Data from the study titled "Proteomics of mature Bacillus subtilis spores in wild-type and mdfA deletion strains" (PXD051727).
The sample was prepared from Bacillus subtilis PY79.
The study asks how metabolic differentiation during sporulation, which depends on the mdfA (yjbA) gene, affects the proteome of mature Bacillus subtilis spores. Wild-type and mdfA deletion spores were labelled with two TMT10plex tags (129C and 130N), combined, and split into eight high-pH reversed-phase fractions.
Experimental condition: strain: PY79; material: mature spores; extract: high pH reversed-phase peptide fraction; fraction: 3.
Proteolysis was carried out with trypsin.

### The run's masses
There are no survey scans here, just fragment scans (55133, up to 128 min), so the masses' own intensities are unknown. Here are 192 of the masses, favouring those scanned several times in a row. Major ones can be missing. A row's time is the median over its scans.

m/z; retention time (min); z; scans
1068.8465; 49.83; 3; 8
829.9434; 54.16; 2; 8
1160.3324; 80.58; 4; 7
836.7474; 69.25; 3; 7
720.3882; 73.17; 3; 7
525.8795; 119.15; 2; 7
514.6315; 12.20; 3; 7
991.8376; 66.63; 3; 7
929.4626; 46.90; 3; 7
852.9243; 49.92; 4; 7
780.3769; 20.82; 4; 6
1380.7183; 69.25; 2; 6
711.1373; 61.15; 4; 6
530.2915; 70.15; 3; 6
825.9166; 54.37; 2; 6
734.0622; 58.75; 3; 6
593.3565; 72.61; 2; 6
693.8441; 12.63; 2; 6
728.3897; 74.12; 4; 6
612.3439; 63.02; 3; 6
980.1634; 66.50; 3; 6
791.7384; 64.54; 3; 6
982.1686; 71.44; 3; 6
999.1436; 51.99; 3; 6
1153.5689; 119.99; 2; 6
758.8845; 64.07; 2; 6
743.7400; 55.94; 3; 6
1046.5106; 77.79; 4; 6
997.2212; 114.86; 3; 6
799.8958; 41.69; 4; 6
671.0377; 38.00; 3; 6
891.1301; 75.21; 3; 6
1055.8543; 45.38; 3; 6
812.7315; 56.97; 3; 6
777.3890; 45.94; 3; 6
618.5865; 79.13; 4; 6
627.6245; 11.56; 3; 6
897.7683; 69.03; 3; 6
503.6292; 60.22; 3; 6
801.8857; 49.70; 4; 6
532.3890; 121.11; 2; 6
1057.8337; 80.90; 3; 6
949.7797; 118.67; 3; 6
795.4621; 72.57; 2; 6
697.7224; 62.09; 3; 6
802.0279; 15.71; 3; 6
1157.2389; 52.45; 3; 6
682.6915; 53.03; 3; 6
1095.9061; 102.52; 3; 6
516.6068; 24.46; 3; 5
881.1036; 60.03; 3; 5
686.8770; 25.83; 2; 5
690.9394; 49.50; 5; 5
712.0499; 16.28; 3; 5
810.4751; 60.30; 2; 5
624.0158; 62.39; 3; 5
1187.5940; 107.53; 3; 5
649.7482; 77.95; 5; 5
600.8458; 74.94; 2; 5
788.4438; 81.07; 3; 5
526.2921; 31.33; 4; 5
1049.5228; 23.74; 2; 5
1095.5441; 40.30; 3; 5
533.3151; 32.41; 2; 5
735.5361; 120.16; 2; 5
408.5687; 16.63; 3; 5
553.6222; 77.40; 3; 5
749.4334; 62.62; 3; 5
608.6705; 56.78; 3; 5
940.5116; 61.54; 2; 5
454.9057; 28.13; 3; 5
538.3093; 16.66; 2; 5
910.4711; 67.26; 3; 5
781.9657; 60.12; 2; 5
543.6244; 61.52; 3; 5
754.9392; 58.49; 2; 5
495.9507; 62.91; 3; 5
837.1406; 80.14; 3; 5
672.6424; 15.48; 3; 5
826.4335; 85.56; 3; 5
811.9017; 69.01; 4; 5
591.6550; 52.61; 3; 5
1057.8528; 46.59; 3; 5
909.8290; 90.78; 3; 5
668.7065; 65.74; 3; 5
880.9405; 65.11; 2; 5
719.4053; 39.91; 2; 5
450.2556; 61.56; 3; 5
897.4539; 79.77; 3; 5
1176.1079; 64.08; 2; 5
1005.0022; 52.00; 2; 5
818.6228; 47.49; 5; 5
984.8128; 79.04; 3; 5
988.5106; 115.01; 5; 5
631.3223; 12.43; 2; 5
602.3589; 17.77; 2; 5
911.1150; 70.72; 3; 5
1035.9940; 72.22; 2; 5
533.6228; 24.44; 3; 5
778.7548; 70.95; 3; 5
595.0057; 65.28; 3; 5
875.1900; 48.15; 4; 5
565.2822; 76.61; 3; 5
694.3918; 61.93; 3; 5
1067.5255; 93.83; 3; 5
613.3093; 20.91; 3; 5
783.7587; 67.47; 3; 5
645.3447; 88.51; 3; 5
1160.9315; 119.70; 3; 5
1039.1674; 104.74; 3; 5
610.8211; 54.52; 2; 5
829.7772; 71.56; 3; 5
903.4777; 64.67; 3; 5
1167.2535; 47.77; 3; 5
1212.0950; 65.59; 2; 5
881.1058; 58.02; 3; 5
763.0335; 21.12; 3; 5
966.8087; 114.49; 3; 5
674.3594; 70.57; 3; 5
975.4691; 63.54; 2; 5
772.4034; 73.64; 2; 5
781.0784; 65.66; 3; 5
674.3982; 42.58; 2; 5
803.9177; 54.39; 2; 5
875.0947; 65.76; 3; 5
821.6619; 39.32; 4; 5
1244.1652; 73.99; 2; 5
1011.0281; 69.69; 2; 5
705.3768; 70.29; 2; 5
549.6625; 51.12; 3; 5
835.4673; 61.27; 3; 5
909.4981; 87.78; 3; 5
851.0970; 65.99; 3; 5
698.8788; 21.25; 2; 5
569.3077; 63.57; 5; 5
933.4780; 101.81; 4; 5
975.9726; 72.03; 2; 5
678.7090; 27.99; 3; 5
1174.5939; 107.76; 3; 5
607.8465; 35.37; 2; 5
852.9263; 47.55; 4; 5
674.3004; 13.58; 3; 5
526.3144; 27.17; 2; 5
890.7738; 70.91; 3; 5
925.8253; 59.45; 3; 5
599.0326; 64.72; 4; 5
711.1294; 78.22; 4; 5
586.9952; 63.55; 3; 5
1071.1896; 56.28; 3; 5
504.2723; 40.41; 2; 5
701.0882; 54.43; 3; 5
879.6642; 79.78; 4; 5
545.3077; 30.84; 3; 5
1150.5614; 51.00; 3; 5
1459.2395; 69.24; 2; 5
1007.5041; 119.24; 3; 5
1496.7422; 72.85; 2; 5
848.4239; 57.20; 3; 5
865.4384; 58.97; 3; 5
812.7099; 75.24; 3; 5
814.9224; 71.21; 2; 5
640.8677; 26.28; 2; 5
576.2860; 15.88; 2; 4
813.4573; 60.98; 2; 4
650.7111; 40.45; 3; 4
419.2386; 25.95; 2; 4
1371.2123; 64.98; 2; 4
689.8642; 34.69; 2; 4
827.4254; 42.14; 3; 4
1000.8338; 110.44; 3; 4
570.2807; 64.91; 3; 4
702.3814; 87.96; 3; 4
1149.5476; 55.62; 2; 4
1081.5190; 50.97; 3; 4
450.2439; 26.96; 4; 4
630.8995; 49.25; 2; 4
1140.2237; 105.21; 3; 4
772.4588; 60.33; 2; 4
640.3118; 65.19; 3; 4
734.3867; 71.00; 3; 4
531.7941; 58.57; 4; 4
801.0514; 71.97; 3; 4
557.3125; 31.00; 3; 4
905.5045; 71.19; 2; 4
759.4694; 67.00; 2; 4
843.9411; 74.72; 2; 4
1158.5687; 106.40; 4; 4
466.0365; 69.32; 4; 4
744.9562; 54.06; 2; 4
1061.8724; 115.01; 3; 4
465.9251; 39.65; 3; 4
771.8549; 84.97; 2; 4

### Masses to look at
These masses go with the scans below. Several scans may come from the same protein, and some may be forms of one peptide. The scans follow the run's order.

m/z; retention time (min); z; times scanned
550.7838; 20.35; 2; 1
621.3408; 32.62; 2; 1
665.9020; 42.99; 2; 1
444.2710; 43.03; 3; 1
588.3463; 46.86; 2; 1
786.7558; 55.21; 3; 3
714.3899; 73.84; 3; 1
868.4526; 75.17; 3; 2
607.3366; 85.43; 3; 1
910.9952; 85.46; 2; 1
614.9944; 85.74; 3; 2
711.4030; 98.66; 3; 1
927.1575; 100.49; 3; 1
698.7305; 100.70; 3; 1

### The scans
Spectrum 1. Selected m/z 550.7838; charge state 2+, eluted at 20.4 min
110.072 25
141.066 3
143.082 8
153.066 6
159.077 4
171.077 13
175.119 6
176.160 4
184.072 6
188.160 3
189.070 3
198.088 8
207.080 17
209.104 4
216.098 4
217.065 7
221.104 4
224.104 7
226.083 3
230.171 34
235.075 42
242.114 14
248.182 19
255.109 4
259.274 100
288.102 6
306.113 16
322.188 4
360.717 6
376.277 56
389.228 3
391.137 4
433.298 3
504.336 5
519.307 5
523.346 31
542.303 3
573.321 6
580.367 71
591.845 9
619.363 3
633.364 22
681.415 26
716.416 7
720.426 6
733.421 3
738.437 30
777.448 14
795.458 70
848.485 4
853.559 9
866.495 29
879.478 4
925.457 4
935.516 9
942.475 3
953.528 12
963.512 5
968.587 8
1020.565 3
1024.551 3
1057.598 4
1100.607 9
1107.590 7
What each peak is: 376.277 y1 +K[TMT6plex]; 523.346 y2 +F; 580.367 y3 +G; 681.415 y4 +T; 738.437 y5 +G; 795.458 y6 +G; 866.495 y7 +A; 953.528 y8 +S; 235.075 b2 +M[Oxidation]S; 306.113 b3 +A; 720.426 y5-H2O; 360.717 y5-H2O++; 777.448 y6-H2O; 389.228 y6-H2O++; 848.485 y7-H2O; 935.516 y8-H2O; 171.077 b2-CH4SO; 217.065 b2-H2O; 242.114 b3-CH4SO; 288.102 b3-H2O; 207.080 a2; 141.066 internal SA-H2O; 159.077 internal SA; 198.088 internal SAG-H2O; 216.098 internal SAG; 230.171 cleaved tag
Leading candidate: M[Oxidation]SAGGTGFK[TMT6plex]
Conf.: 0.99

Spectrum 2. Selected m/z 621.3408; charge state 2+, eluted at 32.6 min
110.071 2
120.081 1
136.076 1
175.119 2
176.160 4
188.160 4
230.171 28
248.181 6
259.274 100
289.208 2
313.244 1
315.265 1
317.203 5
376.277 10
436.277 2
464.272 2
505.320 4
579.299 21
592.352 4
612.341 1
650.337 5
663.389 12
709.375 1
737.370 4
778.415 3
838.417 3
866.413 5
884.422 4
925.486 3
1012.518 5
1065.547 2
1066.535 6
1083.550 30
What each peak is: 376.277 y1 +K[TMT6plex]; 505.320 y2 +E; 592.352 y3 +S; 663.389 y4 +A; 778.415 y5 +D; 925.486 y6 +F; 317.203 b1 +[TMT6plex]-S; 464.272 b2 +F; 579.299 b3 +D; 650.337 b4 +A; 737.370 b5 +S; 866.413 b6 +E; 289.208 a1; 436.277 a2; 709.375 a5; 838.417 a6; 612.341 parent-H2O++; 120.081 imm(F); 230.171 cleaved tag
Leading candidate: [TMT6plex]-SFDASEK[TMT6plex]
Conf.: 0.99

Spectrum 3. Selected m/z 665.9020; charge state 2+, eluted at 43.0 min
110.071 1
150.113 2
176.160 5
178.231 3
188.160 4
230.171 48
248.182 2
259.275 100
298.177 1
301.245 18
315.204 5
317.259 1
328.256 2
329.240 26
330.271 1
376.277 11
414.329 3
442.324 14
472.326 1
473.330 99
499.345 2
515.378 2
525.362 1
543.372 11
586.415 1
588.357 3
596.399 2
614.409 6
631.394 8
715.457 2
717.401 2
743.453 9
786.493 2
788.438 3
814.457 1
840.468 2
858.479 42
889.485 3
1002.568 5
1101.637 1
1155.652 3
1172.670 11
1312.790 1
What each peak is: 376.277 y1 +K[TMT6plex]; 473.330 y2 +P; 588.357 y3 +D; 717.401 y4 +E; 788.438 y5 +A; 889.485 y6 +T; 1002.568 y7 +L; 329.240 b1 +[TMT6plex]-V; 442.324 b2 +L; 543.372 b3 +T; 614.409 b4 +A; 743.453 b5 +E; 858.479 b6 +D; 525.362 b3-H2O; 596.399 b4-H2O; 840.468 b6-H2O; 301.245 a1; 414.329 a2; 515.378 a3; 586.415 a4; 715.457 a5; 230.171 cleaved tag
Leading candidate: [TMT6plex]-VLTAEDPK[TMT6plex]
Conf.: 0.99

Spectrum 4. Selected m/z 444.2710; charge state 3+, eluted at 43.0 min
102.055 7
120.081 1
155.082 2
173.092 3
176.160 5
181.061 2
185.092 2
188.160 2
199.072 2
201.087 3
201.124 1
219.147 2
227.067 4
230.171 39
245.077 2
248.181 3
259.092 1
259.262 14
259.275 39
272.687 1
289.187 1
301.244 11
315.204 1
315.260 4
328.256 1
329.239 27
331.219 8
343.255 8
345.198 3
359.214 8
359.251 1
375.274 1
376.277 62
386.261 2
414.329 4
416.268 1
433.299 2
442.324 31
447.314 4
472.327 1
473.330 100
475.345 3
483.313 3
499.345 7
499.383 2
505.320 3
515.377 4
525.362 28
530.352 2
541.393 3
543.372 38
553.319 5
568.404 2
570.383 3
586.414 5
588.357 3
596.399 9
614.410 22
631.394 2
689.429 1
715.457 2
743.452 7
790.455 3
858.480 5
Same neutral mass as scan 3, in a different charge state and at about the same time. Shared peaks include that scan's b2, b3, b4, b5, b6, y1, y2 and y3.
What each peak is: 376.277 y1 +K[TMT6plex]; 473.330 y2 +P; 588.357 y3 +D; 329.239 b1 +[TMT6plex]-V; 442.324 b2 +L; 543.372 b3 +T; 614.410 b4 +A; 743.452 b5 +E; 858.480 b6 +D; 359.251 y1-NH3; 525.362 b3-H2O; 596.399 b4-H2O; 301.244 a1; 414.329 a2; 515.377 a3; 586.414 a4; 715.457 a5; 155.082 internal TA-H2O; 173.092 internal TA; 201.087 internal AE; 227.067 internal ED-H2O; 245.077 internal ED; 102.055 imm(E); 230.171 cleaved tag
Leading candidate: [TMT6plex]-VLTAEDPK[TMT6plex]
Conf.: 0.99

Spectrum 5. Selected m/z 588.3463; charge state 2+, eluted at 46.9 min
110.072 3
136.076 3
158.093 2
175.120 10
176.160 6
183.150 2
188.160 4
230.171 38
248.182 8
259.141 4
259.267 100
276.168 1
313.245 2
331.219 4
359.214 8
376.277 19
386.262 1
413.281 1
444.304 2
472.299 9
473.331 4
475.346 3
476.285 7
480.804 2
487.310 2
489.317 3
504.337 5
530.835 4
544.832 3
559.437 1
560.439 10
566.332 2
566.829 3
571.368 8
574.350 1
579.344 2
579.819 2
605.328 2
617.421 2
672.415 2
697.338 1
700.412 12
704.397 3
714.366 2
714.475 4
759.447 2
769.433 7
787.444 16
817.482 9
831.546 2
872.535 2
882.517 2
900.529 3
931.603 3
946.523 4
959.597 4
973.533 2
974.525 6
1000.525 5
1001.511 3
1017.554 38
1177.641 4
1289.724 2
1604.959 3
What each peak is: 175.120 y1 +R; 276.168 y2 +T; 476.285 y4 +SI; 605.328 y5 +E; 704.397 y6 +V; 817.482 y7 +L; 359.214 b1 +[TMT6plex]-E; 472.299 b2 +L; 571.368 b3 +V; 700.412 b4 +E; 787.444 b5 +S; 900.529 b6 +I; 158.093 y1-NH3; 259.141 y2-NH3; 769.433 b5-H2O; 882.517 b6-H2O; 331.219 a1; 444.304 a2; 672.415 a4; 759.447 a5; 872.535 a6; 579.344 parent-H2O++; 230.171 cleaved tag
Leading candidate: [TMT6plex]-ELVESITR
Conf.: 0.99

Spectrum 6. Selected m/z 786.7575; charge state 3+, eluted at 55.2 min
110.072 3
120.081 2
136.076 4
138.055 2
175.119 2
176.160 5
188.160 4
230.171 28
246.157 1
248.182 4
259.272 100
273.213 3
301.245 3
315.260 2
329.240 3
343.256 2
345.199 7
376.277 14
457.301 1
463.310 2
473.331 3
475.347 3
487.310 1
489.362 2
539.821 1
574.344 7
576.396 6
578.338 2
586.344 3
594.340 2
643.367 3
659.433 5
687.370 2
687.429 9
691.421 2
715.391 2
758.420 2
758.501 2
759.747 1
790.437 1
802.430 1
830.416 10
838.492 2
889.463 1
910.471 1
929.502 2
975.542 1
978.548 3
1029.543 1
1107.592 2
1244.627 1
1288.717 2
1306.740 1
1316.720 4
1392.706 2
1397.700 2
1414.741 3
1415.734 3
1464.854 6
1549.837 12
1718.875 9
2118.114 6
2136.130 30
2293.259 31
What each peak is: 376.277 y1 +K[TMT6plex]; 475.347 y2 +V; 576.396 y3 +T; 691.421 y4 +D; 838.492 y5 +F; 345.199 b1 +[TMT6plex]-D; 586.344 b3 +LQ; 715.391 b4 +E; 830.416 b5 +D; 594.340 b6++ +K[TMT6plex]; 1316.720 b7 +E; 687.370 b8++ +G; 978.548 y7-CH4SO; 1107.592 y8-CH4SO; 1464.854 y9-CH4SO; 1718.875 b11-CH4SO; 1288.717 a7; 120.081 imm(F); 230.171 cleaved tag
Leading candidate: [TMT6plex]-DLQEDK[TMT6plex]EGM[Oxidation]FDTVK[TMT6plex]
Conf.: 0.90

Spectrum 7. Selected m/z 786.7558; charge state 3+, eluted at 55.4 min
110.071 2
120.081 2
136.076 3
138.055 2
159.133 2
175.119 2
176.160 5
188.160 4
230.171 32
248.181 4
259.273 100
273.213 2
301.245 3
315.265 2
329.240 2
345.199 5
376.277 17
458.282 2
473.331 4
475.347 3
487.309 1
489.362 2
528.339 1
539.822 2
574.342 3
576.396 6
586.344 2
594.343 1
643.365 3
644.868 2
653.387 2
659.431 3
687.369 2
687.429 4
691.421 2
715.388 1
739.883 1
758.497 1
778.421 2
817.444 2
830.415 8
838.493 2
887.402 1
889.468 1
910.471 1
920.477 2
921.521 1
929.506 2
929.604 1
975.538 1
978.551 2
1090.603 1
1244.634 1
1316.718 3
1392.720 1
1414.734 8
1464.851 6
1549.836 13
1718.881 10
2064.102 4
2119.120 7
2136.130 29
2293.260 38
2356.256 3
Same precursor as scan 6 and at about the same time. Recurring here: that scan's b6++, b7, b8++, y1, y2, y3, y4 and y5.
What each peak is: 376.277 y1 +K[TMT6plex]; 475.347 y2 +V; 576.396 y3 +T; 691.421 y4 +D; 838.493 y5 +F; 345.199 b1 +[TMT6plex]-D; 458.282 b2 +L; 586.344 b3 +Q; 715.388 b4 +E; 830.415 b5 +D; 594.343 b6++ +K[TMT6plex]; 1316.718 b7 +E; 687.369 b8++ +G; 978.551 y7-CH4SO; 1464.851 y9-CH4SO; 1718.881 b11-CH4SO; 120.081 imm(F); 230.171 cleaved tag
Leading candidate: [TMT6plex]-DLQEDK[TMT6plex]EGM[Oxidation]FDTVK[TMT6plex]
Conf.: 0.90

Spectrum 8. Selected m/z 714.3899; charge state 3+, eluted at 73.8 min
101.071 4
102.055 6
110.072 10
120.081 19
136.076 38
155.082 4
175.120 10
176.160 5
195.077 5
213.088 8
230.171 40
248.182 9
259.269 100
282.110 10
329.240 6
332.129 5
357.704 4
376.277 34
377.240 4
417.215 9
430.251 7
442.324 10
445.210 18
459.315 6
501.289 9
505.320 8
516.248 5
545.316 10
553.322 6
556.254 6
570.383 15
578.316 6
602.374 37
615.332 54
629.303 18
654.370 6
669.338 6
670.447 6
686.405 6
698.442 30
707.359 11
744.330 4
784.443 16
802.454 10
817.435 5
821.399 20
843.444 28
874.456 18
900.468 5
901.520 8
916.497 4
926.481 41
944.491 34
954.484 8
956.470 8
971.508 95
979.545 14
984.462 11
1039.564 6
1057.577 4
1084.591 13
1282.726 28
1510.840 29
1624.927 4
What each peak is: 175.120 y1 +R; 553.322 y4 +HLQ; 654.370 y5 +T; 817.435 y6 +Y; 874.456 y7 +G; 971.508 y8 +P; 1084.591 y9 +L; 430.251 b2 +[TMT6plex]-AE; 501.289 b3 +A; 615.332 b4 +N; 843.444 b6 +VE; 944.491 b7 +T; 1057.577 b8 +I; 954.484 y8-NH3; 926.481 b7-H2O; 1039.564 b8-H2O; 916.497 a7; 556.254 internal PGYTH; 669.338 internal PGYTHL; 101.071 imm(Q); 102.055 imm(E); 110.072 imm(H); 136.076 imm(Y); 230.171 cleaved tag
Leading candidate: [TMT6plex]-AEANVETILPGYTHLQR
Conf.: 0.99

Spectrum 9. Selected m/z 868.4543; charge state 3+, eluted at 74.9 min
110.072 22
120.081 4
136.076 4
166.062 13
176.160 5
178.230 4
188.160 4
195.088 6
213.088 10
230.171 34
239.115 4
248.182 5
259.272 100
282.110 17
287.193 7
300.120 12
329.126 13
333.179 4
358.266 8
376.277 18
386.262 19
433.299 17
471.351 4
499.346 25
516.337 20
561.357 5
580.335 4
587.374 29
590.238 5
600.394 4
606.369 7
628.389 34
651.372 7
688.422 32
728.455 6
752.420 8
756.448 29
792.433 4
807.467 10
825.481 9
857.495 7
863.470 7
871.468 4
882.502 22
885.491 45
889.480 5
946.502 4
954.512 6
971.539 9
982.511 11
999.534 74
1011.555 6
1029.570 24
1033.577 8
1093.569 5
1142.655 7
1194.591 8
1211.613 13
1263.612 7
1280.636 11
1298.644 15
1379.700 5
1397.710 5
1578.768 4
What each peak is: 376.277 y1 +K[TMT6plex]; 433.299 y2 +G; 580.335 y3 +M[Oxidation]; 651.372 y4 +A; 752.420 y5 +T; 889.480 y6 +H; 946.502 y7 +G; 1093.569 y8 +F; 287.193 b1 +[TMT6plex]-G; 386.262 b2 +V; 499.346 b3 +I; 628.389 b4 +E; 756.448 b5 +Q; 885.491 b6 +E; 999.534 b7 +N; 1211.613 b9 +PD; 1298.644 b10 +S; 1397.710 b11 +V; 516.337 y3-CH4SO; 587.374 y4-CH4SO; 688.422 y5-CH4SO; 825.481 y6-CH4SO; 871.468 y6-H2O; 882.502 y7-CH4SO; 1029.570 y8-CH4SO; 1142.655 y9-CH4SO; 982.511 b7-NH3; 1194.591 b9-NH3; 1280.636 b10-H2O; 1379.700 b11-H2O; 358.266 a2; 471.351 a3; 600.394 a4; 728.455 a5; 857.495 a6; 971.539 a7; 195.088 internal GH; 213.088 internal PD; 239.115 internal HT; 282.110 internal PDS-H2O; 300.120 internal PDS; 110.072 imm(H); 120.081 imm(F); 230.171 cleaved tag
Leading candidate: [TMT6plex]-GVIEQENPDSVIFGHTAM[Oxidation]GK[TMT6plex]
Conf.: 0.99

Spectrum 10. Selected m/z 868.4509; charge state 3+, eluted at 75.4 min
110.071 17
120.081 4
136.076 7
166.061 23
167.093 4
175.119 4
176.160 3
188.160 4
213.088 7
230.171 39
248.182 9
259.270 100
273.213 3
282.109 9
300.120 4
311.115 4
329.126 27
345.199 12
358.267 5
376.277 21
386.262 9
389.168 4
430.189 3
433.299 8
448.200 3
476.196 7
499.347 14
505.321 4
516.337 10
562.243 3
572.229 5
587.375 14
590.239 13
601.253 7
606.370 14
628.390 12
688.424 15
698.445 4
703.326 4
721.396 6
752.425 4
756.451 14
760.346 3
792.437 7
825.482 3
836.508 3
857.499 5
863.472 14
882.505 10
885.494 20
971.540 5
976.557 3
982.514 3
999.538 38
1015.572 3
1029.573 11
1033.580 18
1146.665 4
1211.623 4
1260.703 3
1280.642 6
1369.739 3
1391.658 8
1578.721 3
Same precursor as scan 9. Shared peaks include scan 9's b4, b5, b6, b7, b9, y1, y2 and y5.
What each peak is: 376.277 y1 +K[TMT6plex]; 433.299 y2 +G; 752.425 y5 +TAM[Oxidation]; 386.262 b2 +[TMT6plex]-GV; 499.347 b3 +I; 628.390 b4 +E; 756.451 b5 +Q; 885.494 b6 +E; 999.538 b7 +N; 1211.623 b9 +PD; 516.337 y3-CH4SO; 587.375 y4-CH4SO; 688.424 y5-CH4SO; 825.482 y6-CH4SO; 882.505 y7-CH4SO; 1029.573 y8-CH4SO; 982.514 b7-NH3; 1280.642 b10-H2O; 358.267 a2; 857.499 a6; 971.540 a7; 282.109 internal PDS-H2O; 300.120 internal PDS; 110.071 imm(H); 120.081 imm(F); 230.171 cleaved tag
Leading candidate: [TMT6plex]-GVIEQENPDSVIFGHTAM[Oxidation]GK[TMT6plex]
Conf.: 0.90

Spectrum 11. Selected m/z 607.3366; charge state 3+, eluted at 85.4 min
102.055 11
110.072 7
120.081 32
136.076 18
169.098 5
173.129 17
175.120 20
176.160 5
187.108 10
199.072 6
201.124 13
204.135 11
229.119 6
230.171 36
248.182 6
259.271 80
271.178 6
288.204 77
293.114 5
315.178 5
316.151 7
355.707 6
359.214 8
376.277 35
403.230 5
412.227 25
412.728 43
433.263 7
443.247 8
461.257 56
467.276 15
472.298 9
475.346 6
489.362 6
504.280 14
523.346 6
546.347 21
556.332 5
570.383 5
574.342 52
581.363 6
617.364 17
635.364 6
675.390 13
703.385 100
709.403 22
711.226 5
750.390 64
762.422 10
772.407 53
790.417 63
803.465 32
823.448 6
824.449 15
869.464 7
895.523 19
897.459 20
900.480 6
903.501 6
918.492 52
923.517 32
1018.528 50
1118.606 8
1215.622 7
What each peak is: 175.120 y1 +R; 288.204 y2 +L; 403.230 y3 +D; 504.280 y4 +T; 617.364 y5 +L; 803.465 y7 +VS; 461.257 b3 +[TMT6plex]-SGS; 574.342 b4 +I; 703.385 b5 +E; 790.417 b6 +S; 903.501 b7 +I; 271.178 y2-NH3; 900.480 y8-NH3; 443.247 b3-H2O; 556.332 b4-H2O; 772.407 b6-H2O; 433.263 a3; 546.347 a4; 675.390 a5; 762.422 a6; 102.055 imm(E); 230.171 cleaved tag
Leading candidate: [TMT6plex]-SGSIESINVSLTDLR
Conf.: 0.99

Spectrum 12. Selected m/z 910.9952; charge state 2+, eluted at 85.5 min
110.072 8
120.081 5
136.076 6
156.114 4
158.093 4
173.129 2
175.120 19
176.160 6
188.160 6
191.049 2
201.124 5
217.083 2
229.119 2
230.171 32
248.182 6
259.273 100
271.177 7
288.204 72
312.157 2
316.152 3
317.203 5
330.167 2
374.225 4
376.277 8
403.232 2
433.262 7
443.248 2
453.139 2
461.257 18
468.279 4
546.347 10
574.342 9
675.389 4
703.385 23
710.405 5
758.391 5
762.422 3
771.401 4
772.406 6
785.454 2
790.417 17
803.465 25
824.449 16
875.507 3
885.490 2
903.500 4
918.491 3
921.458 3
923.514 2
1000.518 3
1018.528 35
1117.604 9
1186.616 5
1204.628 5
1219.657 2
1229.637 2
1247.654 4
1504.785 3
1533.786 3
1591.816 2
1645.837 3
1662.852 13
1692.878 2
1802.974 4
What each peak is: 175.120 y1 +R; 288.204 y2 +L; 403.232 y3 +D; 803.465 y7; 918.491 y8 +D; 1247.654 y11 +ESI; 1504.785 y14 +GSI; 317.203 b1 +[TMT6plex]-S; 374.225 b2 +G; 461.257 b3 +S; 574.342 b4 +I; 703.385 b5 +E; 790.417 b6 +S; 903.500 b7 +I; 1018.528 b8 +D; 1117.604 b9 +V; 1204.628 b10 +S; 1533.786 b13 +LTD; 158.093 y1-NH3; 271.177 y2-NH3; 785.454 y7-H2O; 1229.637 y11-H2O; 443.248 b3-H2O; 772.406 b6-H2O; 885.490 b7-H2O; 1000.518 b8-H2O; 1186.616 b10-H2O; 433.262 a3; 546.347 a4; 675.389 a5; 762.422 a6; 875.507 a7; 173.129 internal SI-CO; 201.124 internal SI; 217.083 internal ES; 229.119 internal ID; 312.157 internal SIE-H2O; 316.152 internal SID; 330.167 internal SIE; 230.171 cleaved tag
Leading candidate: [TMT6plex]-SGSIESIDVSLTDLR
Conf.: 0.99

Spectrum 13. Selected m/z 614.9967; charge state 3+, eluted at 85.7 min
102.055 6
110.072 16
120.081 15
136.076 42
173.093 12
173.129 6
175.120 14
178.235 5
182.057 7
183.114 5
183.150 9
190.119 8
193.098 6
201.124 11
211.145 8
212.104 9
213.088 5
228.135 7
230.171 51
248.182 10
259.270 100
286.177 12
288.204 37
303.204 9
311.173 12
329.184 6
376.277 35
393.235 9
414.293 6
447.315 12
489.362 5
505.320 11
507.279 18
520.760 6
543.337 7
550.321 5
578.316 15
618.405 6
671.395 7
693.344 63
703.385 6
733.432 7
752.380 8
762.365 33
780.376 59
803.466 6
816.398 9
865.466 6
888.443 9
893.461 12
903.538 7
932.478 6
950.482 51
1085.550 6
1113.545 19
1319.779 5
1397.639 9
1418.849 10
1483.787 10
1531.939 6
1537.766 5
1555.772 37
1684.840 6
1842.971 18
What each peak is: none
Leading candidate: unassigned

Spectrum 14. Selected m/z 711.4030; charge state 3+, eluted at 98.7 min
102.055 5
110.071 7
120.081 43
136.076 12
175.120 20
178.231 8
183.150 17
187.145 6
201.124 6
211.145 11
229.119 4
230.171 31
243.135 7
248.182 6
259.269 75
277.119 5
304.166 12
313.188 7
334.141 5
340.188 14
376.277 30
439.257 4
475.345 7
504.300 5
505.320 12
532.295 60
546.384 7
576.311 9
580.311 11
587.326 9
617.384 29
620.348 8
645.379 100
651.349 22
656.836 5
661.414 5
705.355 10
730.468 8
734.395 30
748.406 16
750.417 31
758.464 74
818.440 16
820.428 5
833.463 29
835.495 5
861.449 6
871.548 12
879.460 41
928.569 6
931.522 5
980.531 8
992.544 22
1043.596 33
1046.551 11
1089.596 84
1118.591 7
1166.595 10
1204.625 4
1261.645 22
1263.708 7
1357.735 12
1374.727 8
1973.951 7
What each peak is: 175.120 y1 +R; 304.166 y2 +E; 580.311 y4 +YL; 651.349 y5 +A; 750.417 y6 +V; 879.460 y7 +E; 992.544 y8 +L; 1089.596 y9 +P; 1204.625 y10 +D; 1261.645 y11 +G; 1374.727 y12 +I; 532.295 b3 +[TMT6plex]-TSN; 645.379 b4 +L; 758.464 b5 +L; 871.548 b6 +I; 928.569 b7 +G; 1043.596 b8 +D; 861.449 y7-H2O; 504.300 a3; 617.384 a4; 730.468 a5; 183.150 internal PL-CO; 201.124 internal EV-CO; 211.145 internal PL; 229.119 internal EV; 243.135 internal LE; 340.188 internal PLE; 439.257 internal PLEV; 102.055 imm(E); 136.076 imm(Y); 230.171 cleaved tag
Leading candidate: [TMT6plex]-TSNLLIGDPLEVAYLER
Conf.: 0.90

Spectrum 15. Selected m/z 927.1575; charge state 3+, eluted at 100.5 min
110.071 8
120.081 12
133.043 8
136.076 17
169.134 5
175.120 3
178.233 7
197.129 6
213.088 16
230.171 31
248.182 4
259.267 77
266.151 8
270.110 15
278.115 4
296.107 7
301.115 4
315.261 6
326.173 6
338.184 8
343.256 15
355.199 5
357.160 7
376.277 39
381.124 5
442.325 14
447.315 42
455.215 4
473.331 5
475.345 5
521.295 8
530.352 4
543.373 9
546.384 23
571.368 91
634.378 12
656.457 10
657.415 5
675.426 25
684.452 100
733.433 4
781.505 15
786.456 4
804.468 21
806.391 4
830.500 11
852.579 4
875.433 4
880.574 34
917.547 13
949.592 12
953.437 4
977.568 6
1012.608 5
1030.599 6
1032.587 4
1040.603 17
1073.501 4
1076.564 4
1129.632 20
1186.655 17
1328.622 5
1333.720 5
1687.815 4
What each peak is: 376.277 y1 +K[TMT6plex]; 447.315 y2 +A; 546.384 y3 +V; 675.426 y4 +E; 804.468 y5 +E; 917.547 y6 +L; 1032.587 y7 +D; 1129.632 y8 +P; 1186.655 y9 +G; 1333.720 y10 +F; 343.256 b1 +[TMT6plex]-I; 442.325 b2 +V; 571.368 b3 +E; 684.452 b4 +I; 781.505 b5 +P; 880.574 b6 +V; 1040.603 b7 +C[Carbamidomethyl]; 657.415 y4-H2O; 786.456 y5-H2O; 315.261 a1; 543.373 a3; 656.457 a4; 852.579 a6; 1012.608 a7; 169.134 internal PV-CO; 197.129 internal PV; 213.088 internal PD; 270.110 internal GPD; 278.115 internal YGG; 326.173 internal PDL; 357.160 internal PVC[Carbamidomethyl]; 381.124 internal C[Carbamidomethyl]YG; 455.215 internal PDLE; 120.081 imm(F); 133.043 imm(C(cam)); 136.076 imm(Y); 230.171 cleaved tag
Leading candidate: [TMT6plex]-IVEIPVC[Carbamidomethyl]YGGEFGPDLEEVAK[TMT6plex]
Conf.: 0.99

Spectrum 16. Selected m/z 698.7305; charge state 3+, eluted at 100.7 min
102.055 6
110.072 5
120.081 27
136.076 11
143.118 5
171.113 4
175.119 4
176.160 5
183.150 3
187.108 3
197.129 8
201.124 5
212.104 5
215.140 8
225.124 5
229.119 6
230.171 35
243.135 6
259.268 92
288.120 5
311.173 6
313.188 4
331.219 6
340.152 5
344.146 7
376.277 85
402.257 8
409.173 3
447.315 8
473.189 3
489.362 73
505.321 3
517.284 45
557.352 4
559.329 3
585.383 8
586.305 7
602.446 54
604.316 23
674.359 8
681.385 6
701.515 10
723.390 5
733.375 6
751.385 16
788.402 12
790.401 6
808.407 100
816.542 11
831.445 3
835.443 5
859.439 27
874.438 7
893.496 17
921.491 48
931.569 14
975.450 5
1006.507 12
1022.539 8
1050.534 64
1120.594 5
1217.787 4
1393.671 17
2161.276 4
What each peak is: 376.277 y1 +K[TMT6plex]; 489.362 y2 +L; 602.446 y3 +L; 701.515 y4 +V; 816.542 y5 +D; 931.569 y6 +D; 331.219 b1 +[TMT6plex]-T; 402.257 b2 +A; 517.284 b3 +N[Deamidated]; 604.316 b4 +S; 751.385 b5 +F; 808.407 b6 +G; 921.491 b7 +I; 1050.534 b8 +E; 1393.671 b11 +IDD; 586.305 b4-H2O; 733.375 b5-H2O; 790.401 b6-H2O; 723.390 a5; 893.496 a7; 1022.539 a8; 143.118 internal GI-CO; 171.113 internal GI; 201.124 internal ID-CO; 215.140 internal IE-CO; 225.124 internal IE-H2O; 229.119 internal ID; 243.135 internal IE; 344.146 internal IDD; 473.189 internal EIDD; 102.055 imm(E); 120.081 imm(F); 230.171 cleaved tag
Leading candidate: [TMT6plex]-TAN[Deamidated]SFGIEIDDVLLK[TMT6plex]
Conf.: 0.99

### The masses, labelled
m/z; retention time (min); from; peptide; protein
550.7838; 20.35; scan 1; M[Oxidation]SAGGTGFK[TMT6plex]; argH
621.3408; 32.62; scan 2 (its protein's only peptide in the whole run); [TMT6plex]-SFDASEK[TMT6plex]; srfAD (rests on one peptide)
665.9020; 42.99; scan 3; [TMT6plex]-VLTAEDPK[TMT6plex]; etfA
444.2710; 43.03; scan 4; [TMT6plex]-VLTAEDPK[TMT6plex]; etfA
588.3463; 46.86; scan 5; [TMT6plex]-ELVESITR; uvrC
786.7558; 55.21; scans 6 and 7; [TMT6plex]-DLQEDK[TMT6plex]EGM[Oxidation]FDTVK[TMT6plex]; argH
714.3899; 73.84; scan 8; [TMT6plex]-AEANVETILPGYTHLQR; argH
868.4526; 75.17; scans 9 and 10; [TMT6plex]-GVIEQENPDSVIFGHTAM[Oxidation]GK[TMT6plex]; etfA
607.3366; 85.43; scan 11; [TMT6plex]-SGSIESINVSLTDLR; a variant or close relative of etfA
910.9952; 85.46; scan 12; [TMT6plex]-SGSIESIDVSLTDLR; etfA
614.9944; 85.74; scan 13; unknown; -
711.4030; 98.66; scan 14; [TMT6plex]-TSNLLIGDPLEVAYLER; uvrC
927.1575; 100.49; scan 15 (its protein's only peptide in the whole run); [TMT6plex]-IVEIPVC[Carbamidomethyl]YGGEFGPDLEEVAK[TMT6plex]; pxpB (rests on one peptide)
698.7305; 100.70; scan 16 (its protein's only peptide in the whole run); [TMT6plex]-TAN[Deamidated]SFGIEIDDVLLK[TMT6plex]; ytxK (rests on one peptide)

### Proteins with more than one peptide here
- Scans 1, 6, 7 and 8: 3 peptides of Argininosuccinate lyase (argH, O34858). These scans cover residues 143-159, 320-333 and 435-443 of its 461 residues.
- Scans 3, 4, 9, 10, 11 and 12: 4 peptides of Electron transfer flavoprotein subunit alpha (etfA, P94551) or of its close relatives.
- Scans 5 and 14: 2 peptides of UvrABC system protein C (uvrC, P14951). These scans cover residues 182-189 and 487-503 of its 590 residues.